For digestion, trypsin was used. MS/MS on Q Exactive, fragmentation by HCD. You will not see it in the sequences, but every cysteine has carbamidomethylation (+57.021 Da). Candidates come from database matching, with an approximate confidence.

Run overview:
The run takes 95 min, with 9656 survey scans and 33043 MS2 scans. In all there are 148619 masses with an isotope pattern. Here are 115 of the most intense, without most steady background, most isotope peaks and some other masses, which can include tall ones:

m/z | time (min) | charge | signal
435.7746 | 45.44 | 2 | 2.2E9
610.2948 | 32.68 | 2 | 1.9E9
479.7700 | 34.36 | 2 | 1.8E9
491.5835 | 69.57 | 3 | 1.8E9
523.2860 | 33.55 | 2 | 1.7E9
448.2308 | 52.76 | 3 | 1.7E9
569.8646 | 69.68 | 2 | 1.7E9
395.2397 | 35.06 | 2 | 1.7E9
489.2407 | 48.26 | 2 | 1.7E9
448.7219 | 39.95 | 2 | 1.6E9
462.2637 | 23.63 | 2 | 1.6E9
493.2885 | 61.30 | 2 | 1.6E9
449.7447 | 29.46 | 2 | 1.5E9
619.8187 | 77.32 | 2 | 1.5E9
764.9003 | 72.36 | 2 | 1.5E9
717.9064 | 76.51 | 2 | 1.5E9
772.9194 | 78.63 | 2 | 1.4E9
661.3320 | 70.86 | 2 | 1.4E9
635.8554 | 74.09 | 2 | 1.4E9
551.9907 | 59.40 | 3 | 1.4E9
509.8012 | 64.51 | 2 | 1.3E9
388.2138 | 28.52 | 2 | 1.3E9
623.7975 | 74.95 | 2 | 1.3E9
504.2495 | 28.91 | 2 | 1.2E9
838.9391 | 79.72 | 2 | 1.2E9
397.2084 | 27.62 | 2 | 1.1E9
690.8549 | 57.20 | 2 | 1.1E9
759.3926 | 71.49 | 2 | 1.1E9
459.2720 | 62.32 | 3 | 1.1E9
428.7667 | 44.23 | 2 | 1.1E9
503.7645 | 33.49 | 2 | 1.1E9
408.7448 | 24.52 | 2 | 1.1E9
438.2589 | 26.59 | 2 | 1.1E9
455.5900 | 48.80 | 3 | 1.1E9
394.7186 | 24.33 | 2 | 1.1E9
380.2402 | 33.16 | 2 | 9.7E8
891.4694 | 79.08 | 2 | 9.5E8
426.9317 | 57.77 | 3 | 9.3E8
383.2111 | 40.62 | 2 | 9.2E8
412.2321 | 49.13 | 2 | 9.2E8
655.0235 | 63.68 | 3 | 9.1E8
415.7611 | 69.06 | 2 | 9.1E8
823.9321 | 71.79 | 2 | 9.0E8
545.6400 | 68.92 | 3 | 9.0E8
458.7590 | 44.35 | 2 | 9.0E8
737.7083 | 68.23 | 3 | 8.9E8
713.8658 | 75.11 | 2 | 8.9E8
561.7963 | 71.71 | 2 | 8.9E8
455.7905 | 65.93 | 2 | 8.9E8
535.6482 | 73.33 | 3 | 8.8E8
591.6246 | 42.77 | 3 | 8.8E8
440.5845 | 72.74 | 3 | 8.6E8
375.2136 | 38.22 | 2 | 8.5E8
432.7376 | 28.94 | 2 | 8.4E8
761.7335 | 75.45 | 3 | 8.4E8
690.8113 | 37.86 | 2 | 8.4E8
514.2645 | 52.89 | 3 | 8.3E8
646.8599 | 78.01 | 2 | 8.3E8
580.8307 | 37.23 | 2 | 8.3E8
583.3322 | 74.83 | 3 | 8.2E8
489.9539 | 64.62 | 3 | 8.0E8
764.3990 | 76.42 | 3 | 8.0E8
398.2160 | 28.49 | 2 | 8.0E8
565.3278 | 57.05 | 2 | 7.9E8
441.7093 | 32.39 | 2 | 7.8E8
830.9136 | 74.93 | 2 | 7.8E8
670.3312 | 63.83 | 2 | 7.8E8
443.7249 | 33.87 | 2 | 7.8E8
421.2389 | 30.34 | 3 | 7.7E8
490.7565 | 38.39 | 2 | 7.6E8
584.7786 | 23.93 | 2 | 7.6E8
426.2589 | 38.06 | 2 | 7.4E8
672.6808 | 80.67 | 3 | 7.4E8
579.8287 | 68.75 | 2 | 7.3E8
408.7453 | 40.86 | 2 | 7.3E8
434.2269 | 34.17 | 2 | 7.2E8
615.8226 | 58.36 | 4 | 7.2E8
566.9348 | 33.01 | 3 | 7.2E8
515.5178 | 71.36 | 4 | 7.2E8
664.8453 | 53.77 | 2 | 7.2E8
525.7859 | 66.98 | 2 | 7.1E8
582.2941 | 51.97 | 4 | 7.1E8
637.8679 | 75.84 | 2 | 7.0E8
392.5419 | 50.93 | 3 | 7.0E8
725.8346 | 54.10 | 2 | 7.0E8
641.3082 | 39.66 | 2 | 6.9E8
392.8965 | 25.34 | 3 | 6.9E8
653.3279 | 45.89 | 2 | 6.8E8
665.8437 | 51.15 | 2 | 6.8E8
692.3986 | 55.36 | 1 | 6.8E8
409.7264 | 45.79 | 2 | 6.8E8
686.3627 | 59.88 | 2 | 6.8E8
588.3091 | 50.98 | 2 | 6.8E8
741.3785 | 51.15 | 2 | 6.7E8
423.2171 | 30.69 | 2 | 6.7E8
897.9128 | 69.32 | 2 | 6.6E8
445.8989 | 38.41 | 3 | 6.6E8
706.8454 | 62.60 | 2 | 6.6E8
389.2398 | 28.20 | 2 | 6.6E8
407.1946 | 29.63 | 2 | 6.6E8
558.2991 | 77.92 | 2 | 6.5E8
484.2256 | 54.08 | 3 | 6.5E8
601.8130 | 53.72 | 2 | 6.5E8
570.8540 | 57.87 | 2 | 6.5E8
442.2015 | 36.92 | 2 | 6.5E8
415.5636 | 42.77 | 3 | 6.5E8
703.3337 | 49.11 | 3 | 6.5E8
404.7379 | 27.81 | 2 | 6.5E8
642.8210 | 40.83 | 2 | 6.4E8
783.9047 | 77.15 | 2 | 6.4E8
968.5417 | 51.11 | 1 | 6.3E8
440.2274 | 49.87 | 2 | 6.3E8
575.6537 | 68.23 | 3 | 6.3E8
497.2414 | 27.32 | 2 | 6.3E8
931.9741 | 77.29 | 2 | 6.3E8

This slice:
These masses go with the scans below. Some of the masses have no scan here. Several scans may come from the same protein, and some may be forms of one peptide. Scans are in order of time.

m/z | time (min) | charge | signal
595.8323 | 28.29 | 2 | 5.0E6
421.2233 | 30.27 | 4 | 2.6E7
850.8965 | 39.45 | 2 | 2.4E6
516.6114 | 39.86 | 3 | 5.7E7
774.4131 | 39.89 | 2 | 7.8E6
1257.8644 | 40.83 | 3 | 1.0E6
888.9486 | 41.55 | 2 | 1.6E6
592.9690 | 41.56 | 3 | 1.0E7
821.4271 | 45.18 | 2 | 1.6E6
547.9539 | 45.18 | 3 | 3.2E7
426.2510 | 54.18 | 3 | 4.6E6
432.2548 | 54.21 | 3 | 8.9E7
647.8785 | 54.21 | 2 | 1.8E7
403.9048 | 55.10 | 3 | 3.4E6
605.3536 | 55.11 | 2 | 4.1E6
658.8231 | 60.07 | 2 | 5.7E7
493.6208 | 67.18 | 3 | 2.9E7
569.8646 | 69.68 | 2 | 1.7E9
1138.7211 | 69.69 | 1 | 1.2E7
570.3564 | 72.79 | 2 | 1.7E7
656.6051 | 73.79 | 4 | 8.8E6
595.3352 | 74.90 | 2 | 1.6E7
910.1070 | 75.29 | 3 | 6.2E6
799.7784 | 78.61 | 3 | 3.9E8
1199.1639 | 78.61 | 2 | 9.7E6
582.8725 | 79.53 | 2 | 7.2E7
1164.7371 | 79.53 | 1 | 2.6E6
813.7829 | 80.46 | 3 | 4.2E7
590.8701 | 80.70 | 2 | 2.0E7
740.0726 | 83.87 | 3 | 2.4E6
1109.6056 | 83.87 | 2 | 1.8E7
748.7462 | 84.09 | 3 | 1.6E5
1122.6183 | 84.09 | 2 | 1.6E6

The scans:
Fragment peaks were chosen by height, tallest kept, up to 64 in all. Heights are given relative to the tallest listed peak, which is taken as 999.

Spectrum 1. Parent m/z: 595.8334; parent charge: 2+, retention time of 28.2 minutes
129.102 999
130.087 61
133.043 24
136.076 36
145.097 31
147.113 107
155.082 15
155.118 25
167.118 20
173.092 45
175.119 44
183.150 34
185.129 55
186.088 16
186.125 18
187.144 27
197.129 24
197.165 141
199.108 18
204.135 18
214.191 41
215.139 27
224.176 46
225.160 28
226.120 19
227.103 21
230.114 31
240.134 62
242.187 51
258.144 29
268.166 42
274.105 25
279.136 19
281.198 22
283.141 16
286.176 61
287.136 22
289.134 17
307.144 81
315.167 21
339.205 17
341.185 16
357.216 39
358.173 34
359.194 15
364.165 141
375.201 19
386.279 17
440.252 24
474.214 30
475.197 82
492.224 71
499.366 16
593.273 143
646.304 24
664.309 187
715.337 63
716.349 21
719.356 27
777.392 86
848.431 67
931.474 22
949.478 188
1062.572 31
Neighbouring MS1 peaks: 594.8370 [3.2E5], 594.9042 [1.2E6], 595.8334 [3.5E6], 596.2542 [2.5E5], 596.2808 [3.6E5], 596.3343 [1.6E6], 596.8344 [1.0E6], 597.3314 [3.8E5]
Leading candidate: KITAIATQGCK
How sure: high
Peak labels: 147.113 -> y1 +K, 307.144 -> y2 +C, 364.165 -> y3 +G, 492.224 -> y4 +Q, 593.273 -> y5 +T, 664.309 -> y6 +A, 777.392 -> y7 +I, 848.431 -> y8 +A, 949.478 -> y9 +T, 1062.572 -> y10 +I, 242.187 -> b2 +KI, 129.102 -> y1-H2O, 130.087 -> y1-NH3, 289.134 -> y2-H2O, 474.214 -> y4-H2O, 475.197 -> y4-NH3, 646.304 -> y6-H2O, 931.474 -> y9-H2O, 224.176 -> b2-H2O, 225.160 -> b2-NH3, 214.191 -> a2, 268.166 -> internal ITA-H2O, 286.176 -> internal ITA, 287.136 -> internal TQG, 357.216 -> internal TAIA, 358.173 -> internal ATQG, 133.043 -> imm. C(cam)

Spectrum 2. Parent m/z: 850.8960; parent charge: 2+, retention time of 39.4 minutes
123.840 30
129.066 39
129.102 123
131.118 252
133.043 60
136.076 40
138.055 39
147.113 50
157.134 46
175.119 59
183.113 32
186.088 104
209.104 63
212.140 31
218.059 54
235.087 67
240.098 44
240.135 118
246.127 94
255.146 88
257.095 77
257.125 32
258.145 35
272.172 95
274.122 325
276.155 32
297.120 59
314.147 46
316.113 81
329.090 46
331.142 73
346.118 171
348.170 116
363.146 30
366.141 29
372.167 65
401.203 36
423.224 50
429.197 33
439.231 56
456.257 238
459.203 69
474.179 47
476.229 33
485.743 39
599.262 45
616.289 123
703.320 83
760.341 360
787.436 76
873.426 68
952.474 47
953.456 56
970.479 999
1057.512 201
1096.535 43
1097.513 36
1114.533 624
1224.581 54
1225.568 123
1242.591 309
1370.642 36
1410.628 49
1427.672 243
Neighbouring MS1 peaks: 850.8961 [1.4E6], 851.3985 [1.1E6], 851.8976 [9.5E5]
Leading candidate: LCGQQGSPLGSCPSPR
How sure: high
Peak labels: 175.119 -> y1 +R, 272.172 -> y2 +P, 456.257 -> y4 +PS, 616.289 -> y5 +C, 703.320 -> y6 +S, 760.341 -> y7 +G, 873.426 -> y8 +L, 970.479 -> y9 +P, 485.743 -> y9^2, 1057.512 -> y10 +S, 1114.533 -> y11 +G, 1242.591 -> y12 +Q, 1370.642 -> y13 +Q, 1427.672 -> y14 +G, 274.122 -> b2 +LC, 331.142 -> b3 +G, 459.203 -> b4 +Q, 255.146 -> y2-NH3, 439.231 -> y4-NH3, 599.262 -> y5-NH3, 952.474 -> y9-H2O, 953.456 -> y9-NH3, 1097.513 -> y11-NH3, 1224.581 -> y12-H2O, 1225.568 -> y12-NH3, 246.127 -> a2, 186.088 -> internal GQ, 218.059 -> internal CG, 240.135 -> internal LGS-H2O, 257.125 -> internal QQ, 258.145 -> internal LGS, 314.147 -> internal GQQ, 346.118 -> internal CGQ, 474.179 -> internal CGQQ, 133.043 -> imm. C(cam)

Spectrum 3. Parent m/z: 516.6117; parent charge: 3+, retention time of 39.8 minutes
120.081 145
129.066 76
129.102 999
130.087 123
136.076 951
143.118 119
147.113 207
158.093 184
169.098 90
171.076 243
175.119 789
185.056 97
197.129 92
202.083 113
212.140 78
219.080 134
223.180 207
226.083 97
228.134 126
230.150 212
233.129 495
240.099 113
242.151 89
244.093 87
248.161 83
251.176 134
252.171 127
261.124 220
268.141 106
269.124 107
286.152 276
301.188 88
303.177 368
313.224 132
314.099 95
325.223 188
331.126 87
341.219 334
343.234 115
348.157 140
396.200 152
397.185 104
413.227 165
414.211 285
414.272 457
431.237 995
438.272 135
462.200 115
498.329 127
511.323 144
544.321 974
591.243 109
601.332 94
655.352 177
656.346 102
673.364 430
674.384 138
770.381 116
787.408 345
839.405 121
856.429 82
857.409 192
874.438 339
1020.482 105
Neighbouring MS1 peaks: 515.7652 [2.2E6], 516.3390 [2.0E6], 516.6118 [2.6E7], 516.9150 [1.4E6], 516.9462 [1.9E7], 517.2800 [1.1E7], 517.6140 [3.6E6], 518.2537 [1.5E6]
Leading candidate: TKLAPYSNELQQR
How sure: high
Peak labels: 175.119 -> y1 +R, 303.177 -> y2 +Q, 431.237 -> y3 +Q, 544.321 -> y4 +L, 673.364 -> y5 +E, 787.408 -> y6 +N, 874.438 -> y7 +S, 230.150 -> b2 +TK, 343.234 -> b3 +L, 414.272 -> b4 +A, 511.323 -> b5 +P, 674.384 -> b6 +Y, 158.093 -> y1-NH3, 286.152 -> y2-NH3, 413.227 -> y3-H2O, 414.211 -> y3-NH3, 655.352 -> y5-H2O, 770.381 -> y6-NH3, 856.429 -> y7-H2O, 857.409 -> y7-NH3, 1020.482 -> y8-NH3, 212.140 -> b2-H2O, 325.223 -> b3-H2O, 169.098 -> internal AP, 202.083 -> internal SN, 226.083 -> internal NE-H2O, 233.129 -> internal PY-CO, 242.151 -> internal LQ, 244.093 -> internal NE, 261.124 -> internal PY, 313.224 -> internal KLA, 331.126 -> internal SNE, 348.157 -> internal PYS, 462.200 -> internal PYSN, 591.243 -> internal PYSNE, 136.076 -> imm. Y

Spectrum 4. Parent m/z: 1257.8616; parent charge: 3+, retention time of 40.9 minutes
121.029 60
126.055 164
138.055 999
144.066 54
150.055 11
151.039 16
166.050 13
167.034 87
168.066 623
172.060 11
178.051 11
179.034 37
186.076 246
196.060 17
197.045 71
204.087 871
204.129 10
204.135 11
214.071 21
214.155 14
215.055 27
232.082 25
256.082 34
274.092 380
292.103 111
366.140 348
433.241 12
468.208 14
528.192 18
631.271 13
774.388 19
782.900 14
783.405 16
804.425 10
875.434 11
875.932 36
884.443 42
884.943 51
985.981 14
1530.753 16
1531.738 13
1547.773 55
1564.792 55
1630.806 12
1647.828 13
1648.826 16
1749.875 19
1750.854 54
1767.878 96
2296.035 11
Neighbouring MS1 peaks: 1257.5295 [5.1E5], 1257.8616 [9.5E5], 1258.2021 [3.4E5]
Leading candidate: QINEYIEN[+2204.7724]KTQGK at M+2
How sure: fairly high
Peak labels: 204.135 -> y2 +GK, 433.241 -> y4 +TQ, 804.425 -> y7 +ENK, 468.208 -> b4-NH3, 631.271 -> b5-NH3, 214.155 -> a2, 138.055 -> HexNAc fragment, 144.066 -> HexNAc fragment, 168.066 -> HexNAc-2H2O, 186.076 -> HexNAc-H2O, 204.087 -> HexNAc, 274.092 -> NeuAc-H2O, 292.103 -> NeuAc, 366.140 -> HexHexNAc, 528.192 -> Hex2HexNAc, 782.900 -> Y0^2, 884.443 -> Y1^2, 985.981 -> Y2^2, 1564.792 -> Y0, 1767.878 -> Y1, 783.405 -> Y0^2 iso1, 884.943 -> Y1^2 iso1

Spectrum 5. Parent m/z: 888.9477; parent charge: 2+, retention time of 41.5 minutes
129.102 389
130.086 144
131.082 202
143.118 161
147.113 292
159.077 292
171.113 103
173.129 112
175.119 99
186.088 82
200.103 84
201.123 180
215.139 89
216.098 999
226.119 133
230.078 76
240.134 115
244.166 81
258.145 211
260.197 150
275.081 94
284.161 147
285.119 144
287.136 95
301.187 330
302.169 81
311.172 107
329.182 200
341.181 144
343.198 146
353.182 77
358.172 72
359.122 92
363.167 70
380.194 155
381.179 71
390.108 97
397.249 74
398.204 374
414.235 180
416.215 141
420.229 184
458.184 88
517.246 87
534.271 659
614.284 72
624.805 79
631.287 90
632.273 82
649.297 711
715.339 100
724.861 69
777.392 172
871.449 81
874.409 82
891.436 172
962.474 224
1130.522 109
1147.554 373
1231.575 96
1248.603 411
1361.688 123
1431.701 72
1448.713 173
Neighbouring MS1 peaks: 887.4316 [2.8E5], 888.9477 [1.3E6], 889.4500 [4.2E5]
Leading candidate: SAGLSLTGQANKN[+0.9840]NCLK
How sure: fairly high
Peak labels: 147.113 -> y1 +K, 260.197 -> y2 +L, 420.229 -> y3 +C, 534.271 -> y4 +N, 649.297 -> y5 +N[+0.9840], 777.392 -> y6 +K, 891.436 -> y7 +N, 962.474 -> y8 +A, 1147.554 -> y10 +GQ, 1248.603 -> y11 +T, 624.805 -> y11^2, 1361.688 -> y12 +L, 1448.713 -> y13 +S, 724.861 -> y13^2, 159.077 -> b2 +SA, 216.098 -> b3 +G, 329.182 -> b4 +L, 416.215 -> b5 +S, 129.102 -> y1-H2O, 130.086 -> y1-NH3, 517.246 -> y4-NH3, 632.273 -> y5-NH3, 874.409 -> y7-NH3, 1130.522 -> y10-NH3, 1231.575 -> y11-NH3, 1431.701 -> y13-NH3, 311.172 -> b4-H2O, 398.204 -> b5-H2O, 131.082 -> a2, 301.187 -> a4, 143.118 -> internal GL-CO, 171.113 -> internal GL, 173.129 -> internal LS-CO, 186.088 -> internal GQ, 200.103 -> internal QA, 201.123 -> internal LS, 215.139 -> internal LT, 230.078 -> internal N[+0.9840]N, 240.134 -> internal GLS-H2O, 258.145 -> internal GLS, 275.081 -> internal NC, 287.136 -> internal TGQ, 358.172 -> internal NKN[+0.9840], 390.108 -> internal N[+0.9840]NC

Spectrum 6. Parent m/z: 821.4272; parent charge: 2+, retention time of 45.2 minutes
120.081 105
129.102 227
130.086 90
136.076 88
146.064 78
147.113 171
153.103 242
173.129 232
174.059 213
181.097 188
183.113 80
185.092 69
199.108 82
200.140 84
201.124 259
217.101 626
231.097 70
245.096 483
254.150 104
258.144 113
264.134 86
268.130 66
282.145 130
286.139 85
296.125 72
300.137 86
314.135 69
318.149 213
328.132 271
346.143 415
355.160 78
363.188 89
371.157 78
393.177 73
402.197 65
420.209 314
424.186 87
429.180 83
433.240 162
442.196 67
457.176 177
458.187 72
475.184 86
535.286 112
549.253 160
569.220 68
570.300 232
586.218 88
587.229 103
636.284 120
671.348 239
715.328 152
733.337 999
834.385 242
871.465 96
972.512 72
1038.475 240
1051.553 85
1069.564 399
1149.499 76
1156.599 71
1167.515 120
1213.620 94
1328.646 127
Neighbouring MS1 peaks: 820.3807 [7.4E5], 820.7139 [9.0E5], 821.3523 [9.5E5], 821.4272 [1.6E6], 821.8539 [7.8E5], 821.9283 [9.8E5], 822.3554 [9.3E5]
Leading candidate: LSLDGSPTSITHGTQK
How sure: high
Peak labels: 147.113 -> y1 +K, 433.240 -> y4 +GTQ, 570.300 -> y5 +H, 671.348 -> y6 +T, 871.465 -> y8 +SI, 972.512 -> y9 +T, 1069.564 -> y10 +P, 535.286 -> y10^2, 1156.599 -> y11 +S, 1213.620 -> y12 +G, 1328.646 -> y13 +D, 201.124 -> b2 +LS, 129.102 -> y1-H2O, 130.086 -> y1-NH3, 258.144 -> y2-NH3, 1051.553 -> y10-H2O, 183.113 -> b2-H2O, 173.129 -> a2, 286.139 -> internal LDG

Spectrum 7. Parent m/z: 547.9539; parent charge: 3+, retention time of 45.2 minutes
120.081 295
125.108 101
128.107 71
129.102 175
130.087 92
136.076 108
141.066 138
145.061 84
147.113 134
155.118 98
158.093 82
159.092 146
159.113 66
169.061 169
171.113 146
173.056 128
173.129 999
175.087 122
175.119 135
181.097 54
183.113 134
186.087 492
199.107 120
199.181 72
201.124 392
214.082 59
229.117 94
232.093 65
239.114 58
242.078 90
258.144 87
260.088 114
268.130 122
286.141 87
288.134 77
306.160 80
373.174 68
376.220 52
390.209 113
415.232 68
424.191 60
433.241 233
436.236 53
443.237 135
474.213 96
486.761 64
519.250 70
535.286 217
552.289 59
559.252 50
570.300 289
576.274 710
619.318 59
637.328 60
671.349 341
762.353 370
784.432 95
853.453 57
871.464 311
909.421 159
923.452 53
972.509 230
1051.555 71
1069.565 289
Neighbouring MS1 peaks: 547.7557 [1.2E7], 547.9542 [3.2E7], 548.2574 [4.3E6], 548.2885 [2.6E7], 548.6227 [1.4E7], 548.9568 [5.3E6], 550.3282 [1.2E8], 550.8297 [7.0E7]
The same neutral mass as scan 6, at another charge and at about the same time. Shared peaks include that scan's y1, y4, y5, y6, y8, y9, y10 and y10^2.
Leading candidate: LSLDGSPTSITHGTQK
How sure: high
Peak labels: 147.113 -> y1 +K, 376.220 -> y3 +TQ, 433.241 -> y4 +G, 570.300 -> y5 +H, 671.349 -> y6 +T, 784.432 -> y7 +I, 871.464 -> y8 +S, 436.236 -> y8^2, 972.509 -> y9 +T, 486.761 -> y9^2, 1069.565 -> y10 +P, 535.286 -> y10^2, 201.124 -> b2 +LS, 129.102 -> y1-H2O, 130.087 -> y1-NH3, 258.144 -> y2-NH3, 415.232 -> y4-H2O, 552.289 -> y5-H2O, 853.453 -> y8-H2O, 1051.555 -> y10-H2O, 183.113 -> b2-H2O, 173.129 -> a2, 145.061 -> internal GS, 171.113 -> internal PT-CO, 173.056 -> internal DG, 181.097 -> internal PT-H2O, 199.107 -> internal PT, 229.117 -> internal LD, 239.114 -> internal TH, 242.078 -> internal DGS-H2O, 260.088 -> internal DGS, 286.141 -> internal LDG, 373.174 -> internal SLDG, 637.328 -> internal PTSITH

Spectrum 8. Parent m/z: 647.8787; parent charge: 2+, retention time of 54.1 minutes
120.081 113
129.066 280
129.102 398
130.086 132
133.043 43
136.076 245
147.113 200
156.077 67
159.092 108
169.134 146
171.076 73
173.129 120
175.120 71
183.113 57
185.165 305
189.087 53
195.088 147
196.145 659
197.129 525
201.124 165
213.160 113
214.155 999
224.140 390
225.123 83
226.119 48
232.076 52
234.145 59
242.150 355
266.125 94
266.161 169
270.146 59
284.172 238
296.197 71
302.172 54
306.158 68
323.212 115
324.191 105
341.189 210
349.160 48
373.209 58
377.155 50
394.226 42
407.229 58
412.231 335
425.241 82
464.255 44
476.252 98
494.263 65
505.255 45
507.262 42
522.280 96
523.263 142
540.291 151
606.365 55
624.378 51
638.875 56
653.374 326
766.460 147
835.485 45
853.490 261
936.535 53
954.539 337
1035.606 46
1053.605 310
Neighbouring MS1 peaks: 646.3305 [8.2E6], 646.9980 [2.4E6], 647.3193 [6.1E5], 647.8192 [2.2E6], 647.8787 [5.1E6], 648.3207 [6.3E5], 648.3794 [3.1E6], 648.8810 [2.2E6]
Leading candidate: QIVTSLLQAGHK
How sure: high
Peak labels: 147.113 -> y1 +K, 284.172 -> y2 +H, 412.231 -> y4 +AG, 540.291 -> y5 +Q, 653.374 -> y6 +L, 766.460 -> y7 +L, 853.490 -> y8 +S, 954.539 -> y9 +T, 1053.605 -> y10 +V, 242.150 -> b2 +QI, 129.102 -> y1-H2O, 130.086 -> y1-NH3, 266.161 -> y2-H2O, 523.263 -> y5-NH3, 835.485 -> y8-H2O, 1035.606 -> y10-H2O, 224.140 -> b2-H2O, 225.123 -> b2-NH3, 323.212 -> b3-H2O, 324.191 -> b3-NH3, 425.241 -> b4-NH3, 624.378 -> b6-H2O, 214.155 -> a2, 638.875 -> prec-H2O^2, 129.066 -> internal AG, 171.076 -> internal TS-H2O, 173.129 -> internal VT-CO, 183.113 -> internal VT-H2O, 185.165 -> internal IV-CO, 189.087 -> internal TS, 195.088 -> internal GH, 201.124 -> internal VT, 213.160 -> internal IV, 266.125 -> internal AGH, 302.172 -> internal TSL

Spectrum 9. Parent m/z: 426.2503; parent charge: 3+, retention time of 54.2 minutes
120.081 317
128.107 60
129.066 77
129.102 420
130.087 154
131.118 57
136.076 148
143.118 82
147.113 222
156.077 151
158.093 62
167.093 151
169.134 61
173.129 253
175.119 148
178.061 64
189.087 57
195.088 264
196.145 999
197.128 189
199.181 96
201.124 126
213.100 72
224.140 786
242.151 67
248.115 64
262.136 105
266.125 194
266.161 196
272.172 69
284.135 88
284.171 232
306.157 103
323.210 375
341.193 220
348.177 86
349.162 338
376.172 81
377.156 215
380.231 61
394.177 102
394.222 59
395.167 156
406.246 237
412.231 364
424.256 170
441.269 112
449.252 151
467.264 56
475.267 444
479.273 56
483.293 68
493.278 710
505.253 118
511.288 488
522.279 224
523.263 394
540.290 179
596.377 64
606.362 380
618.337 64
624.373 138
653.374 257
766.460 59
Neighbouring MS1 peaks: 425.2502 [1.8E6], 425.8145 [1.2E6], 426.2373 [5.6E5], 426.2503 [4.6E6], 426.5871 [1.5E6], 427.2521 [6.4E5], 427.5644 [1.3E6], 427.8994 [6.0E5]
Against scan 8, this peptide measures about 18.01 Da lighter. Recurring here: scan 8's b2, y1, y2, y4, y5, y6 and y7.
Leading candidate: QIVT[-18.0106]SLLQAGHK
How sure: medium
Not ruled out: QIVTS[-18.0106]LLQAGHK [very low]
Peak labels (top candidate): 147.113 -> y1 +K, 284.171 -> y2 +H, 341.193 -> y3 +G, 412.231 -> y4 +A, 540.290 -> y5 +Q, 653.374 -> y6 +L, 766.460 -> y7 +L, 242.151 -> b2 +QI, 424.256 -> b4 +VT[-18.0106], 511.288 -> b5 +S, 624.373 -> b6 +L, 129.102 -> y1-H2O, 130.087 -> y1-NH3, 266.161 -> y2-H2O, 394.222 -> y4-H2O, 523.263 -> y5-NH3, 262.136 -> y5-NH3^2, 224.140 -> b2-H2O, 323.210 -> b3-H2O, 406.246 -> b4-H2O, 493.278 -> b5-H2O, 606.362 -> b6-H2O, 483.293 -> a5, 596.377 -> a6, 129.066 -> internal AG, 167.093 -> internal GH-CO, 173.129 -> internal SL-CO, 195.088 -> internal GH, 201.124 -> internal SL, 266.125 -> internal AGH

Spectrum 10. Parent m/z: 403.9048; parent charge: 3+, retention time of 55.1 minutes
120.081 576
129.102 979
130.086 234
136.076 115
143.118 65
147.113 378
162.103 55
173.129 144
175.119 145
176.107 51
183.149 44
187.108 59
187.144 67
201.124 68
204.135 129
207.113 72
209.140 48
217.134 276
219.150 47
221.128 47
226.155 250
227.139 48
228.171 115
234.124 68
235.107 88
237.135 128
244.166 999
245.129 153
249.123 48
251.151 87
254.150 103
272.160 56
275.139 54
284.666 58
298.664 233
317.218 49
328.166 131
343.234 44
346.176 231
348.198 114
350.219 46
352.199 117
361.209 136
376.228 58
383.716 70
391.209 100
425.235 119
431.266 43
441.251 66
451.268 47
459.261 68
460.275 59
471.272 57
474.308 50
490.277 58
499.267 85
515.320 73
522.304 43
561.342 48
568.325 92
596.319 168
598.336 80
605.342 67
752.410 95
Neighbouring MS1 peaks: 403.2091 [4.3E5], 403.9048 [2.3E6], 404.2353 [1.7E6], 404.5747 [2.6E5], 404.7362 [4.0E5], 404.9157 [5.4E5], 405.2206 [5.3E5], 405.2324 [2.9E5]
Leading candidate: PFTLHVATVPK
How sure: high
Peak labels: 147.113 -> y1 +K, 244.166 -> y2 +P, 343.234 -> y3 +V, 515.320 -> y5 +AT, 376.228 -> y7^2 +HV, 245.129 -> b2 +PF, 346.176 -> b3 +T, 459.261 -> b4 +L, 596.319 -> b5 +H, 298.664 -> b5^2, 348.198 -> b6^2 +V, 383.716 -> b7^2 +A, 129.102 -> y1-H2O, 130.086 -> y1-NH3, 226.155 -> y2-H2O, 227.139 -> y2-NH3, 328.166 -> b3-H2O, 441.251 -> b4-H2O, 425.235 -> b8-H2O^2, 217.134 -> a2, 431.266 -> a4, 568.325 -> a5, 173.129 -> internal TV-CO, 201.124 -> internal TV, 209.140 -> internal HV-CO, 221.128 -> internal FT-CO, 237.135 -> internal HV, 249.123 -> internal FT, 251.151 -> internal LH, 254.150 -> internal VAT-H2O, 272.160 -> internal VAT, 350.219 -> internal LHV, 352.199 -> internal TLH, 451.268 -> internal TLHV, 499.267 -> internal FTLH, 120.081 -> imm. F

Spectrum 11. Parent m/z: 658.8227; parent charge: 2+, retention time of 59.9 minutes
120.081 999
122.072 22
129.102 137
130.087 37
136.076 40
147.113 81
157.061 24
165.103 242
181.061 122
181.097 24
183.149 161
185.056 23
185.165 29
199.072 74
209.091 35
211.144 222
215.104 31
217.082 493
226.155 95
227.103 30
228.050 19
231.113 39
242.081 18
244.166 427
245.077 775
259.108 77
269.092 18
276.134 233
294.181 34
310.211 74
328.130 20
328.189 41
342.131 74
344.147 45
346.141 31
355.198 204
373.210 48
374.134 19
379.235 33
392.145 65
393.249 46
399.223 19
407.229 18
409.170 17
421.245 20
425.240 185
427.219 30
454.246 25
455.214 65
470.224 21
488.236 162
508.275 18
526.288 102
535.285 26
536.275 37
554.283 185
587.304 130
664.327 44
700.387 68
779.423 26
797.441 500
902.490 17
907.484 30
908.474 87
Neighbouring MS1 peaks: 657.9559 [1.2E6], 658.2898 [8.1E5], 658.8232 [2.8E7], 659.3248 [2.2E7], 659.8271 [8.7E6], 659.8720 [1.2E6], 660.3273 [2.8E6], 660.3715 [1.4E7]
Leading candidate: DEFQPLVDEPK
How sure: high
Peak labels: 147.113 -> y1 +K, 244.166 -> y2 +P, 373.210 -> y3 +E, 488.236 -> y4 +D, 587.304 -> y5 +V, 700.387 -> y6 +L, 797.441 -> y7 +P, 399.223 -> y7^2, 245.077 -> b2 +DE, 392.145 -> b3 +F, 129.102 -> y1-H2O, 130.087 -> y1-NH3, 226.155 -> y2-H2O, 355.198 -> y3-H2O, 470.224 -> y4-H2O, 779.423 -> y7-H2O, 907.484 -> y8-H2O, 908.474 -> y8-NH3, 454.246 -> y8-H2O^2, 374.134 -> b3-H2O, 217.082 -> a2, 183.149 -> internal PL-CO, 209.091 -> internal EP-H2O, 211.144 -> internal PL, 215.104 -> internal VD, 227.103 -> internal EP, 276.134 -> internal FQ, 310.211 -> internal PLV, 328.189 -> internal LVD, 342.131 -> internal DEP, 344.147 -> internal VDE, 425.240 -> internal PLVD, 554.283 -> internal PLVDE, 120.081 -> imm. F

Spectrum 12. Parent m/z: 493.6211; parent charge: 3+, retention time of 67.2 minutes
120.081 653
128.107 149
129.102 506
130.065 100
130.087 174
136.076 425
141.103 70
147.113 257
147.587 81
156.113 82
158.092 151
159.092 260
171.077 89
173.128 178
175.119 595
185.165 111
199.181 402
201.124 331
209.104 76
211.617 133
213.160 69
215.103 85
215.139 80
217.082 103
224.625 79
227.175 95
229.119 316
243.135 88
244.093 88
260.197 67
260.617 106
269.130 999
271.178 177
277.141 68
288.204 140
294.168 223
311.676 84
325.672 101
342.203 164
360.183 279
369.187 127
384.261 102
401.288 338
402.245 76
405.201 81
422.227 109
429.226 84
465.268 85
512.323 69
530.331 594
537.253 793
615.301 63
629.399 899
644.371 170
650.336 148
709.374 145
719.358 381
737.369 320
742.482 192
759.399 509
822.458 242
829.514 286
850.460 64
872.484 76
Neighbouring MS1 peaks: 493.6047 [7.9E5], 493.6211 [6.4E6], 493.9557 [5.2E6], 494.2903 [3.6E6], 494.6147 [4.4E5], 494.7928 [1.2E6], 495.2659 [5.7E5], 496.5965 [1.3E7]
Leading candidate: RHQDLSIVELLR
How sure: high
Peak labels: 175.119 -> y1 +R, 288.204 -> y2 +L, 401.288 -> y3 +L, 530.331 -> y4 +E, 629.399 -> y5 +V, 742.482 -> y6 +I, 829.514 -> y7 +S, 294.168 -> b2 +RH, 147.587 -> b2^2, 422.227 -> b3 +Q, 211.617 -> b3^2, 537.253 -> b4 +D, 269.130 -> b4^2, 650.336 -> b5 +L, 325.672 -> b5^2, 737.369 -> b6 +S, 369.187 -> b6^2, 850.460 -> b7 +I, 158.092 -> y1-NH3, 271.178 -> y2-NH3, 384.261 -> y3-NH3, 512.323 -> y4-H2O, 277.141 -> b2-NH3, 405.201 -> b3-NH3, 260.617 -> b4-NH3^2, 719.358 -> b6-H2O, 360.183 -> b6-H2O^2, 709.374 -> a6, 822.458 -> a7, 173.128 -> internal LS-CO, 185.165 -> internal IV-CO, 199.181 -> internal LL-CO, 201.124 -> internal LS, 213.160 -> internal IV, 215.139 -> internal EL-CO, 227.175 -> internal LL, 229.119 -> internal DL, 243.135 -> internal EL, 244.093 -> internal QD, 342.203 -> internal IVE

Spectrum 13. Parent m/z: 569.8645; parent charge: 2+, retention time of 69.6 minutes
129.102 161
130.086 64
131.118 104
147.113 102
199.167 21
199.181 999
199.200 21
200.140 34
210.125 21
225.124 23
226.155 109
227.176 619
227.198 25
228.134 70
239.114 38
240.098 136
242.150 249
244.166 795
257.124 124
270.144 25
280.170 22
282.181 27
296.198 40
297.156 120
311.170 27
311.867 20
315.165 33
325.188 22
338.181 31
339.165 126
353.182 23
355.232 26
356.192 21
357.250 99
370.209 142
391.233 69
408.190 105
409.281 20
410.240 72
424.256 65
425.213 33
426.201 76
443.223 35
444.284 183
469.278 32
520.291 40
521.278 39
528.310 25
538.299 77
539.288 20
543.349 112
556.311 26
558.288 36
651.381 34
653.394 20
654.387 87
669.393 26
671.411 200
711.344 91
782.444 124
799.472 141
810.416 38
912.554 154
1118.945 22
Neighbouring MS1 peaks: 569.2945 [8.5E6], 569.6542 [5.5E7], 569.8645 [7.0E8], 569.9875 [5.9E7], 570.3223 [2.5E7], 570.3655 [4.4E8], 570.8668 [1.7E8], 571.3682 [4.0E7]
Leading candidate: LLLQQVSLPK
How sure: high
Peak labels: 147.113 -> y1 +K, 244.166 -> y2 +P, 357.250 -> y3 +L, 444.284 -> y4 +S, 543.349 -> y5 +V, 671.411 -> y6 +Q, 799.472 -> y7 +Q, 912.554 -> y8 +L, 227.176 -> b2 +LL, 129.102 -> y1-H2O, 130.086 -> y1-NH3, 226.155 -> y2-H2O, 653.394 -> y6-H2O, 654.387 -> y6-NH3, 782.444 -> y7-NH3, 391.233 -> y7-H2O^2, 199.181 -> a2, 200.140 -> internal QV-CO, 228.134 -> internal QV, 242.150 -> internal LQ, 257.124 -> internal QQ, 297.156 -> internal QVS-H2O, 315.165 -> internal QVS, 356.192 -> internal QQV, 370.209 -> internal LQQ, 443.223 -> internal QQVS, 469.278 -> internal LQQV

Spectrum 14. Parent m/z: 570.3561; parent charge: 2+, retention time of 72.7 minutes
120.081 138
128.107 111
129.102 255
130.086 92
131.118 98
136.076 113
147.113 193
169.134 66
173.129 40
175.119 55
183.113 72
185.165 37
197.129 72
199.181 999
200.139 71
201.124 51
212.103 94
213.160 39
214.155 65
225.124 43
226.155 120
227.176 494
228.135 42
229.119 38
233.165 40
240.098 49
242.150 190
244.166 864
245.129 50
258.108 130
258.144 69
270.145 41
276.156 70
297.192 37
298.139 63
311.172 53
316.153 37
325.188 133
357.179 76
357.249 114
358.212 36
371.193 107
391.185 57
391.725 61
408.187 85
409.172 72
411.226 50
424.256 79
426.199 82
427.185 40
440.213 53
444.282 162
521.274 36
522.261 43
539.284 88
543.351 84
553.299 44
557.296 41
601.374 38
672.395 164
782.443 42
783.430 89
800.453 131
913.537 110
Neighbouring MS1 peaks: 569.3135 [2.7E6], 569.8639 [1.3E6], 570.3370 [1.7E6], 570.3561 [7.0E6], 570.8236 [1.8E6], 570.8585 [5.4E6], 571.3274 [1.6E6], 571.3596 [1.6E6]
Relative to scan 13, the neutral mass is about 0.98 Da heavier. Recurring here: that scan's b2, y1, y2, y3, y4 and y5. Shifted by that mass: that scan's y6 to 672.395, y7 to 800.453, y8 to 913.537.
Leading candidate: LLLQQ[+0.9840]VSLPK
How sure: high
Peak labels: 147.113 -> y1 +K, 244.166 -> y2 +P, 357.249 -> y3 +L, 444.282 -> y4 +S, 543.351 -> y5 +V, 672.395 -> y6 +Q[+0.9840], 800.453 -> y7 +Q, 913.537 -> y8 +L, 227.176 -> b2 +LL, 129.102 -> y1-H2O, 130.086 -> y1-NH3, 226.155 -> y2-H2O, 782.443 -> y7-H2O, 783.430 -> y7-NH3, 391.725 -> y7-H2O^2, 199.181 -> a2, 173.129 -> internal SL-CO, 183.113 -> internal SL-H2O, 201.124 -> internal SL, 214.155 -> internal LQ-CO, 229.119 -> internal Q[+0.9840]V, 242.150 -> internal LQ, 258.108 -> internal QQ[+0.9840], 298.139 -> internal Q[+0.9840]VS-H2O, 316.153 -> internal Q[+0.9840]VS, 357.179 -> internal QQ[+0.9840]V, 371.193 -> internal LQQ[+0.9840]

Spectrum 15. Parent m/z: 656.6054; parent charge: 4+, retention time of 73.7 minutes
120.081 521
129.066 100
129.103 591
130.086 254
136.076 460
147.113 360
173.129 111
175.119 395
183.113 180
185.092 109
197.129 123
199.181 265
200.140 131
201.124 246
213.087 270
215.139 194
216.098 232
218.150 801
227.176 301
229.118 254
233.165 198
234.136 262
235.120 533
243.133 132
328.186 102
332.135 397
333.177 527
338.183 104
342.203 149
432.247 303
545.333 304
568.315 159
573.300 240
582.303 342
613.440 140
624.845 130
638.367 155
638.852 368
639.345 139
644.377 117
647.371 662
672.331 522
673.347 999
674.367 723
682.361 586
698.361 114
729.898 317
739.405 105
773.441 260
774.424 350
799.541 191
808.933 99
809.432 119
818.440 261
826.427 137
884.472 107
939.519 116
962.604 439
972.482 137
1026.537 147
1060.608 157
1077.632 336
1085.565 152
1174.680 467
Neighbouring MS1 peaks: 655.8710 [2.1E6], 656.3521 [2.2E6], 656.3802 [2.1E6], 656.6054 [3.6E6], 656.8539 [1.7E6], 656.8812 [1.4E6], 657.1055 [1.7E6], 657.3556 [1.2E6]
Leading candidate: YGLHNLQISHLSIASSQVELVDAK at M+1
How sure: high
Peak labels: 147.113 -> y1 +K, 218.150 -> y2 +A, 333.177 -> y3 +D, 432.247 -> y4 +V, 545.333 -> y5 +L, 674.367 -> y6 +E, 773.441 -> y7 +V, 698.361 -> b6, 826.427 -> b7 +Q, 1026.537 -> b9 +IS, 582.303 -> b10^2 +H, 682.361 -> b12^2 +LS, 774.424 -> b14^2 +IA, 129.103 -> y1-H2O, 130.086 -> y1-NH3, 200.140 -> y2-H2O, 201.124 -> y2-NH3, 884.472 -> y8-NH3, 573.300 -> b10-H2O^2, 729.898 -> b13-H2O^2, 808.933 -> b15-H2O^2, 809.432 -> b15-NH3^2, 215.139 -> internal EL-CO, 216.098 -> internal SQ, 229.118 -> internal VE, 243.133 -> internal EL, 328.186 -> internal LVD, 338.183 -> internal ISH, 342.203 -> internal VEL, 136.076 -> imm. Y

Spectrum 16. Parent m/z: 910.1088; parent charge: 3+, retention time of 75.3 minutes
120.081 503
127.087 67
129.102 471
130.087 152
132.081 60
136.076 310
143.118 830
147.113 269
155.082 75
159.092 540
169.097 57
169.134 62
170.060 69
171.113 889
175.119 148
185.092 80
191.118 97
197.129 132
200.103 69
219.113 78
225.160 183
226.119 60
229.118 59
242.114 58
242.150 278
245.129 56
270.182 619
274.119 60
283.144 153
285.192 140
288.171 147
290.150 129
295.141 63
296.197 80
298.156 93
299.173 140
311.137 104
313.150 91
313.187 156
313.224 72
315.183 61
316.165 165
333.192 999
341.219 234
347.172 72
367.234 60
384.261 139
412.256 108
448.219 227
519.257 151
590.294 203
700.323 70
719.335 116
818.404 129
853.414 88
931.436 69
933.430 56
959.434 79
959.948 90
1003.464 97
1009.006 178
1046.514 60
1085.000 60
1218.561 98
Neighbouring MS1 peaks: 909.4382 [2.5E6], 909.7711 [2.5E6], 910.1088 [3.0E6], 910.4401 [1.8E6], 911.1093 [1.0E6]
Leading candidate: GIVAAFYSGPSQSDKGDLDVEAADWK at M+2
How sure: fairly high
Not ruled out: GIVAAFYSGPSQ[+0.9840]SDKGDLDVEAADWK at M+1 [very low]
Peak labels (top candidate): 147.113 -> y1 +K, 333.192 -> y2 +W, 448.219 -> y3 +D, 519.257 -> y4 +A, 590.294 -> y5 +A, 719.335 -> y6 +E, 818.404 -> y7 +V, 933.430 -> y8 +D, 1046.514 -> y9 +L, 1218.561 -> y11 +GD, 171.113 -> b2 +GI, 270.182 -> b3 +V, 341.219 -> b4 +A, 412.256 -> b5 +A, 129.102 -> y1-H2O, 130.087 -> y1-NH3, 315.183 -> y2-H2O, 316.165 -> y2-NH3, 143.118 -> a2, 313.224 -> a4, 384.261 -> a5, 127.087 -> internal GP-CO, 155.082 -> internal GP, 185.092 -> internal PS, 191.118 -> internal AF-CO, 219.113 -> internal AF, 229.118 -> internal DL, 242.114 -> internal SGP, 242.150 -> internal VAA, 283.144 -> internal FY-CO, 290.150 -> internal AAF, 295.141 -> internal PSQ-H2O, 311.137 -> internal FY, 313.150 -> internal PSQ, 120.081 -> imm. F, 136.076 -> imm. Y, 159.092 -> imm. W

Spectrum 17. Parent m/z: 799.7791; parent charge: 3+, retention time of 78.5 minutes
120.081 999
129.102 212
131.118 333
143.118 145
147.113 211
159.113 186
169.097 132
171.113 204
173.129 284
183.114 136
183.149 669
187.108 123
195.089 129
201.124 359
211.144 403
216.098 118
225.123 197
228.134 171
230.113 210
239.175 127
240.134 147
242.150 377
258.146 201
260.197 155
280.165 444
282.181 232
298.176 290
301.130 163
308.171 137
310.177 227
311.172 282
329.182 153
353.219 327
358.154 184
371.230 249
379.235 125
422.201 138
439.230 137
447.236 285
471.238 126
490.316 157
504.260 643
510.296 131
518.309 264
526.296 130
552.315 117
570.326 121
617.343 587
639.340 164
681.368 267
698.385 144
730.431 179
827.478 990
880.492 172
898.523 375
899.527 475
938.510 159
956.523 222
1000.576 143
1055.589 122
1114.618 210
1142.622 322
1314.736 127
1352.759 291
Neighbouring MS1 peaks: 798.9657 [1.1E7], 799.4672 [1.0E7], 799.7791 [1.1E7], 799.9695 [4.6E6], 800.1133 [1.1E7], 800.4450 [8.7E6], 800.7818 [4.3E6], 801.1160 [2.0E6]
Leading candidate: LQGGLTQLSFPLSVEPILGHYK
How sure: high
Peak labels: 147.113 -> y1 +K, 310.177 -> y2 +Y, 447.236 -> y3 +H, 504.260 -> y4 +G, 617.343 -> y5 +L, 730.431 -> y6 +I, 827.478 -> y7 +P, 956.523 -> y8 +E, 1055.589 -> y9 +V, 1352.759 -> y12 +PLS, 242.150 -> b2 +LQ, 570.326 -> b6, 698.385 -> b7 +Q, 1142.622 -> b11, 129.102 -> y1-H2O, 938.510 -> y8-H2O, 225.123 -> b2-NH3, 552.315 -> b6-H2O, 880.492 -> b9-H2O, 143.118 -> internal GL-CO, 159.113 -> internal SV-CO, 169.097 -> internal SV-H2O, 171.113 -> internal GL, 173.129 -> internal LS-CO, 183.114 -> internal LS-H2O, 183.149 -> internal PL-CO, 187.108 -> internal SV, 195.089 -> internal GH, 201.124 -> internal LS, 211.144 -> internal PL, 228.134 -> internal GGL, 230.113 -> internal TQ, 280.165 -> internal PLS-H2O, 298.176 -> internal PLS, 301.130 -> internal HY, 308.171 -> internal LGH, 311.172 -> internal QLS-H2O, 329.182 -> internal QLS, 358.154 -> internal GHY, 471.238 -> internal LGHY, 518.309 -> internal PILGH, 681.368 -> internal PILGHY, 120.081 -> imm. F

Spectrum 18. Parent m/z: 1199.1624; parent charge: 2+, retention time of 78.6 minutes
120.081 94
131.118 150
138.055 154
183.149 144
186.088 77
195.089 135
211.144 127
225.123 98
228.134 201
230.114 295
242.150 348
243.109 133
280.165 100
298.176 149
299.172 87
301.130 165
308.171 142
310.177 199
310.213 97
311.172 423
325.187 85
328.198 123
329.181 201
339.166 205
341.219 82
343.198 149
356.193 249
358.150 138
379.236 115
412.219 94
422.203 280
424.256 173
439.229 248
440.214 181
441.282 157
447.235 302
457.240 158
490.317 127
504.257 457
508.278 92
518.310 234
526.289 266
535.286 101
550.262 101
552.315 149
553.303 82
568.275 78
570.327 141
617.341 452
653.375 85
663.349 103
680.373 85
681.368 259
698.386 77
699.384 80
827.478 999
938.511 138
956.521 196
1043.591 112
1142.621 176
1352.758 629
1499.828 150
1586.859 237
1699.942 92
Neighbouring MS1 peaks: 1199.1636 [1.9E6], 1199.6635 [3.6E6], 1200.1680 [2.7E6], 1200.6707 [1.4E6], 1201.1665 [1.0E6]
Same neutral mass as scan 17, in a different charge state and at about the same time. Shared peaks include scan 17's b11, y2, y3, y4, y5, y7, y8 and y12.
Leading candidate: LQGGLTQLSFPLSVEPILGHYK
How sure: fairly high
Not ruled out: LQGGTLQLSFPLSVEPILGHYK [very low]
Peak labels (top candidate): 310.177 -> y2 +YK, 447.235 -> y3 +H, 504.257 -> y4 +G, 617.341 -> y5 +L, 827.478 -> y7 +PI, 956.521 -> y8 +E, 1352.758 -> y12, 1499.828 -> y13 +F, 1586.859 -> y14 +S, 1699.942 -> y15 +L, 242.150 -> b2 +LQ, 299.172 -> b3 +G, 356.193 -> b4 +G, 570.327 -> b6 +LT, 698.386 -> b7 +Q, 1142.621 -> b11, 938.511 -> y8-H2O, 225.123 -> b2-NH3, 339.166 -> b4-NH3, 552.315 -> b6-H2O, 553.303 -> b6-NH3, 680.373 -> b7-H2O, 328.198 -> a4, 183.149 -> internal PL-CO, 186.088 -> internal QG, 195.089 -> internal GH, 211.144 -> internal PL, 228.134 -> internal GGL, 230.114 -> internal TQ, 243.109 -> internal QGG, 280.165 -> internal PLS-H2O, 298.176 -> internal PLS, 301.130 -> internal HY, 308.171 -> internal LGH, 311.172 -> internal QLS-H2O, 325.187 -> internal LTQ-H2O, 329.181 -> internal QLS, 343.198 -> internal LTQ, 358.150 -> internal GHY, 518.310 -> internal PILGH, 526.289 -> internal PLSVE, 681.368 -> internal PILGHY, 120.081 -> imm. F

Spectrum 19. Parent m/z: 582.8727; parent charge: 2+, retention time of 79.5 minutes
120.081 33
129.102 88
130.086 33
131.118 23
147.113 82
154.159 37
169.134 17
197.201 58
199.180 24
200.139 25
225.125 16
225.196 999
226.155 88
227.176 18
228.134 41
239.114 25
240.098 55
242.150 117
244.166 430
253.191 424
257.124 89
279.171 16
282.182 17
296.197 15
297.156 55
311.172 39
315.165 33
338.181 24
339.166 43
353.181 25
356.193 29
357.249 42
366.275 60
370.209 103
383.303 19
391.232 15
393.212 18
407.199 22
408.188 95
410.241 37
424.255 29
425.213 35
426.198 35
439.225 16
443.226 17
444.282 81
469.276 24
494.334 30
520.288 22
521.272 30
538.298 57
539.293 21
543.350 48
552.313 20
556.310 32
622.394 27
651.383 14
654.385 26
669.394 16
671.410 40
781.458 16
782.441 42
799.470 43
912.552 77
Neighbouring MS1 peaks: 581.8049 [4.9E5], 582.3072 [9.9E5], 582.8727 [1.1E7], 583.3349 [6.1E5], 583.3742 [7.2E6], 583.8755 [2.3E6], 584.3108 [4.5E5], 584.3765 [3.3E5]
Against scan 13, the neutral mass is about 26.02 Da heavier. Recurring here: that scan's y1, y2, y3, y4, y5, y6, y7 and y8. Moved by the same mass: scan 13's b2 to 253.191.
Leading candidate: [+26.0157]-LLLQQVSLPK
How sure: fairly high
Peak labels: 147.113 -> y1 +K, 244.166 -> y2 +P, 357.249 -> y3 +L, 444.282 -> y4 +S, 543.350 -> y5 +V, 671.410 -> y6 +Q, 799.470 -> y7 +Q, 912.552 -> y8 +L, 253.191 -> b2 +[+26.0157]-LL, 366.275 -> b3 +L, 494.334 -> b4 +Q, 622.394 -> b5 +Q, 129.102 -> y1-H2O, 130.086 -> y1-NH3, 226.155 -> y2-H2O, 654.385 -> y6-NH3, 781.458 -> y7-H2O, 782.441 -> y7-NH3, 391.232 -> y7-H2O^2, 225.196 -> a2, 199.180 -> internal LL-CO, 200.139 -> internal QV-CO, 227.176 -> internal LL, 228.134 -> internal QV, 242.150 -> internal LQ, 257.124 -> internal QQ, 297.156 -> internal QVS-H2O, 315.165 -> internal QVS, 356.193 -> internal QQV, 370.209 -> internal LQQ, 443.226 -> internal QQVS, 469.276 -> internal LQQV

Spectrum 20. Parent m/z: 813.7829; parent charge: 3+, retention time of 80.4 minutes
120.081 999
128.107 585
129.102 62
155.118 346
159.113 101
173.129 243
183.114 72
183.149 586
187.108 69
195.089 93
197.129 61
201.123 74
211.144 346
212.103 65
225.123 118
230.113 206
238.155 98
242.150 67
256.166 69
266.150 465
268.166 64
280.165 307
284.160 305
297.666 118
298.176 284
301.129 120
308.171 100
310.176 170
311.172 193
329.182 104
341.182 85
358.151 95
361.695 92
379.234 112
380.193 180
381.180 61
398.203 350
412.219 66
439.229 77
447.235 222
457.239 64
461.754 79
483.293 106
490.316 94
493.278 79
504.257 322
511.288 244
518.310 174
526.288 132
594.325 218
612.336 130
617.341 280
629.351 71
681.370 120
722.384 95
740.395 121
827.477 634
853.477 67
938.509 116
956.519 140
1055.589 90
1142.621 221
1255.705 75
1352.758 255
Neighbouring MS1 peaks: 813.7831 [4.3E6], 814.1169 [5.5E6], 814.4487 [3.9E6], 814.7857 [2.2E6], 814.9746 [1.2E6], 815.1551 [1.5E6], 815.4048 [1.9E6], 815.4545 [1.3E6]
Against scan 17, this peptide measures about 42.01 Da heavier. The peaks in common include scan 17's y2, y3, y4, y5, y7, y8, y9 and y12. Shifted by that mass: that scan's b2 to 284.160, b6 to 612.336, b7 to 740.395.
Leading candidate: [+42.0106]-LQGGLTQLSFPLSVEPILGHYK
How sure: fairly high
Peak labels: 310.176 -> y2 +YK, 447.235 -> y3 +H, 504.257 -> y4 +G, 617.341 -> y5 +L, 827.477 -> y7 +PI, 956.519 -> y8 +E, 1055.589 -> y9 +V, 1142.621 -> y10 +S, 1255.705 -> y11 +L, 1352.758 -> y12 +P, 284.160 -> b2 +[+42.0106]-LQ, 341.182 -> b3 +G, 398.203 -> b4 +G, 511.288 -> b5 +L, 612.336 -> b6 +T, 740.395 -> b7 +Q, 853.477 -> b8 +L, 129.102 -> y1-H2O, 938.509 -> y8-H2O, 266.150 -> b2-H2O, 380.193 -> b4-H2O, 381.180 -> b4-NH3, 493.278 -> b5-H2O, 594.325 -> b6-H2O, 722.384 -> b7-H2O, 128.107 -> a1, 256.166 -> a2, 483.293 -> a5, 159.113 -> internal SV-CO, 173.129 -> internal LS-CO, 183.114 -> internal LS-H2O, 183.149 -> internal PL-CO, 187.108 -> internal SV, 195.089 -> internal GH, 201.123 -> internal LS, 211.144 -> internal PL, 212.103 -> internal TQ-H2O, 230.113 -> internal TQ, 242.150 -> internal QL, 280.165 -> internal PLS-H2O, 298.176 -> internal PLS, 301.129 -> internal HY, 308.171 -> internal LGH, 311.172 -> internal QLS-H2O, 329.182 -> internal QLS, 358.151 -> internal GHY, 518.310 -> internal PILGH, 526.288 -> internal PLSVE, 681.370 -> internal PILGHY, 120.081 -> imm. F

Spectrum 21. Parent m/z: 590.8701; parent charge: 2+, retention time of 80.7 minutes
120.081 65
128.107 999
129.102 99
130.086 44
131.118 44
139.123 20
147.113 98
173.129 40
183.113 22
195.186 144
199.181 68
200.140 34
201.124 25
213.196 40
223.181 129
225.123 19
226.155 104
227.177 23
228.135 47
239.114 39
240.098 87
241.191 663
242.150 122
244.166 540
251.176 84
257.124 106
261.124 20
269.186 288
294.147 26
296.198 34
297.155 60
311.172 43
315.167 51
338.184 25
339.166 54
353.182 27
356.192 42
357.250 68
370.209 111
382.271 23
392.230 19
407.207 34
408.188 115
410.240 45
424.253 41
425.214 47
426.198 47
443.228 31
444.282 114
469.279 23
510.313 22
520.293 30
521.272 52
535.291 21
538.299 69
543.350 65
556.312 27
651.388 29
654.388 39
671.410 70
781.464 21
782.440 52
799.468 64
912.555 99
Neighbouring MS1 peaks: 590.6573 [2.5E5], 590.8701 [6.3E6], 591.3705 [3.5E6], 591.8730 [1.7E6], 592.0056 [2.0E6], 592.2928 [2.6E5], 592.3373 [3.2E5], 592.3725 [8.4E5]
Relative to scan 13, the neutral mass is about 42.01 Da heavier. The peaks in common include scan 13's y1, y2, y3, y4, y5, y6, y7 and y8. Shifted by that mass: scan 13's b2 to 269.186.
Leading candidate: [+42.0106]-LLLQQVSLPK
How sure: fairly high
Peak labels: 147.113 -> y1 +K, 244.166 -> y2 +P, 357.250 -> y3 +L, 444.282 -> y4 +S, 543.350 -> y5 +V, 671.410 -> y6 +Q, 799.468 -> y7 +Q, 912.555 -> y8 +L, 269.186 -> b2 +[+42.0106]-LL, 382.271 -> b3 +L, 129.102 -> y1-H2O, 130.086 -> y1-NH3, 226.155 -> y2-H2O, 654.388 -> y6-NH3, 781.464 -> y7-H2O, 782.440 -> y7-NH3, 251.176 -> b2-H2O, 128.107 -> a1, 241.191 -> a2, 173.129 -> internal SL-CO, 183.113 -> internal SL-H2O, 199.181 -> internal LL-CO, 200.140 -> internal QV-CO, 201.124 -> internal SL, 227.177 -> internal LL, 228.135 -> internal QV, 242.150 -> internal LQ, 257.124 -> internal QQ, 297.155 -> internal QVS-H2O, 315.167 -> internal QVS, 356.192 -> internal QQV, 370.209 -> internal LQQ, 443.228 -> internal QQVS, 469.279 -> internal LQQV

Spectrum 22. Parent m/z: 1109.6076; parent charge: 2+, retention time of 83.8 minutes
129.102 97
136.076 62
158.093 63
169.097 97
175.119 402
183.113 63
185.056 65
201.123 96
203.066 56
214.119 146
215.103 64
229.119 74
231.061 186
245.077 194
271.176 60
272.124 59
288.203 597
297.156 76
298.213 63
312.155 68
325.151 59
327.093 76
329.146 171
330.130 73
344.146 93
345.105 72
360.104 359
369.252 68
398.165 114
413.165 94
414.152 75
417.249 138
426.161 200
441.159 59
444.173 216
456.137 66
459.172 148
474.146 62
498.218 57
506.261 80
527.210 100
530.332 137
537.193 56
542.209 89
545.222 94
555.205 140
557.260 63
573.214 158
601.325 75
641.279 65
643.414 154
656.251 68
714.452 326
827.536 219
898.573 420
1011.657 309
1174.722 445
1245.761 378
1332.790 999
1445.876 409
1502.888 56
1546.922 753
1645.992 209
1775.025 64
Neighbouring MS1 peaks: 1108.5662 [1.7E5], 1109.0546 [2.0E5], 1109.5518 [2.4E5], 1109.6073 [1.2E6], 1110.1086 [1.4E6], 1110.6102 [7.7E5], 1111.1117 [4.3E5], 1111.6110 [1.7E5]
Leading candidate: GGVDDEVTLSAYIAIALLEIR
How sure: high
Peak labels: 175.119 -> y1 +R, 288.203 -> y2 +I, 417.249 -> y3 +E, 530.332 -> y4 +L, 643.414 -> y5 +L, 714.452 -> y6 +A, 827.536 -> y7 +I, 898.573 -> y8 +A, 1011.657 -> y9 +I, 1174.722 -> y10 +Y, 1245.761 -> y11 +A, 1332.790 -> y12 +S, 1445.876 -> y13 +L, 1546.922 -> y14 +T, 1645.992 -> y15 +V, 1775.025 -> y16 +E, 214.119 -> b3 +GGV, 329.146 -> b4 +D, 444.173 -> b5 +D, 573.214 -> b6 +E, 158.093 -> y1-NH3, 271.176 -> y2-NH3, 426.161 -> b5-H2O, 555.205 -> b6-H2O, 545.222 -> a6, 183.113 -> internal VT-H2O, 201.123 -> internal VT, 203.066 -> internal DD-CO, 215.103 -> internal VD, 229.119 -> internal EV, 231.061 -> internal DD, 245.077 -> internal DE, 272.124 -> internal GVD, 298.213 -> internal IAI, 330.130 -> internal VDD, 344.146 -> internal DEV, 360.104 -> internal DDE, 369.252 -> internal IAIA, 459.172 -> internal VDDE, 136.076 -> imm. Y

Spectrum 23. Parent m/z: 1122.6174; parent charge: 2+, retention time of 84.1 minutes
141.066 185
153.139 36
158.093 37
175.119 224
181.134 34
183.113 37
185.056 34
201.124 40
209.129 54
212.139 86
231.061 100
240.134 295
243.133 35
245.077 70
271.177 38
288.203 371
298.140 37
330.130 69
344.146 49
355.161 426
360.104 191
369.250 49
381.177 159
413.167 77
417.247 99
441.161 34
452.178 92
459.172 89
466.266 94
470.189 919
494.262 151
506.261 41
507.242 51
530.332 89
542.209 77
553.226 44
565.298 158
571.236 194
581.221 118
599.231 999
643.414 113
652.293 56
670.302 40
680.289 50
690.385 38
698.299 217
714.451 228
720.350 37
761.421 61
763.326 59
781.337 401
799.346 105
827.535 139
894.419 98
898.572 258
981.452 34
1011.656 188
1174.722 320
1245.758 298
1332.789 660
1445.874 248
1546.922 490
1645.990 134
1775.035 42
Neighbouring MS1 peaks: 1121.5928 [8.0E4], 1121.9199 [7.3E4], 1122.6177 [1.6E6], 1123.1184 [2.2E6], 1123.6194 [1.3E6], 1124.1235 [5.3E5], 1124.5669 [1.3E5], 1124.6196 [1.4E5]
Compared with scan 22, this peptide measures about 26.02 Da heavier. The peaks in common include scan 22's y9, y10, y11, y12, y13, y14, y15 and y16. Shifted by that mass: that scan's b3 to 240.134, b4 to 355.161, b5 to 470.189, b6 to 599.231.
Leading candidate: [+26.0157]-GGVDDEVTLSAYIAIALLEIR
How sure: fairly high
Peak labels: 175.119 -> y1 +R, 288.203 -> y2 +I, 417.247 -> y3 +E, 530.332 -> y4 +L, 643.414 -> y5 +L, 714.451 -> y6 +A, 827.535 -> y7 +I, 898.572 -> y8 +A, 1011.656 -> y9 +I, 1174.722 -> y10 +Y, 1245.758 -> y11 +A, 1332.789 -> y12 +S, 1445.874 -> y13 +L, 1546.922 -> y14 +T, 1645.990 -> y15 +V, 1775.035 -> y16 +E, 141.066 -> b2 +[+26.0157]-GG, 240.134 -> b3 +V, 355.161 -> b4 +D, 470.189 -> b5 +D, 599.231 -> b6 +E, 698.299 -> b7 +V, 799.346 -> b8 +T, 158.093 -> y1-NH3, 271.177 -> y2-NH3, 452.178 -> b5-H2O, 581.221 -> b6-H2O, 680.289 -> b7-H2O, 781.337 -> b8-H2O, 894.419 -> b9-H2O, 981.452 -> b10-H2O, 212.139 -> a3, 571.236 -> a6, 670.302 -> a7, 183.113 -> internal VT-H2O, 201.124 -> internal VT, 231.061 -> internal DD, 243.133 -> internal LE, 245.077 -> internal DE, 330.130 -> internal VDD, 344.146 -> internal DEV, 360.104 -> internal DDE, 369.250 -> internal IAIA, 459.172 -> internal VDDE

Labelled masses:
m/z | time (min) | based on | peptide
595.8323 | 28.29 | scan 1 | KITAIATQGCK
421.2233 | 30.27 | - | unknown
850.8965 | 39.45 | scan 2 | LCGQQGSPLGSCPSPR
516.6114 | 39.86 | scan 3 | TKLAPYSNELQQR
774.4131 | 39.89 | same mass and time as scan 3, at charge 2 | TKLAPYSNELQQR
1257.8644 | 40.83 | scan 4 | QINEYIEN[+2204.7724]KTQGK at M+2
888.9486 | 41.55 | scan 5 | SAGLSLTGQANKN[+0.9840]NCLK
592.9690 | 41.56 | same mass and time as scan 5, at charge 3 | SAGLSLTGQANKN[+0.9840]NCLK
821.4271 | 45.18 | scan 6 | LSLDGSPTSITHGTQK
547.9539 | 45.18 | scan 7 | LSLDGSPTSITHGTQK
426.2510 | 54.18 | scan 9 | QIVT[-18.0106]SLLQAGHK (site uncertain)
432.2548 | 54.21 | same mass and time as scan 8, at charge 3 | QIVTSLLQAGHK
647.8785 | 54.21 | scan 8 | QIVTSLLQAGHK
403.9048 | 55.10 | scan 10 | PFTLHVATVPK
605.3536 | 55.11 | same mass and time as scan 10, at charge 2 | PFTLHVATVPK
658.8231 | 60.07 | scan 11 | DEFQPLVDEPK
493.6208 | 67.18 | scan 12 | RHQDLSIVELLR
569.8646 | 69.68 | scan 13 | LLLQQVSLPK
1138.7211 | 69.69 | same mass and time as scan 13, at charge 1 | LLLQQVSLPK
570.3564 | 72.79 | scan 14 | LLLQQ[+0.9840]VSLPK
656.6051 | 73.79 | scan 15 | YGLHNLQISHLSIASSQVELVDAK at M+1
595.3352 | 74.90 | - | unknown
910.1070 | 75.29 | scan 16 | GIVAAFYSGPSQSDKGDLDVEAADWK at M+2
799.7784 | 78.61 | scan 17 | LQGGLTQLSFPLSVEPILGHYK
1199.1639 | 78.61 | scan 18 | LQGGLTQLSFPLSVEPILGHYK
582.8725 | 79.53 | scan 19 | [+26.0157]-LLLQQVSLPK
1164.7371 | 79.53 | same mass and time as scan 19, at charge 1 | [+26.0157]-LLLQQVSLPK
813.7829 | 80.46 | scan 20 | [+42.0106]-LQGGLTQLSFPLSVEPILGHYK
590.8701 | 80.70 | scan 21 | [+42.0106]-LLLQQVSLPK
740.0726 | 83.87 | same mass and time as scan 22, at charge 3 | GGVDDEVTLSAYIAIALLEIR
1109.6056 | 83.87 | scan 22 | GGVDDEVTLSAYIAIALLEIR
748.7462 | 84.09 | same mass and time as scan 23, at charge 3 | [+26.0157]-GGVDDEVTLSAYIAIALLEIR
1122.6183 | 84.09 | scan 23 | [+26.0157]-GGVDDEVTLSAYIAIALLEIR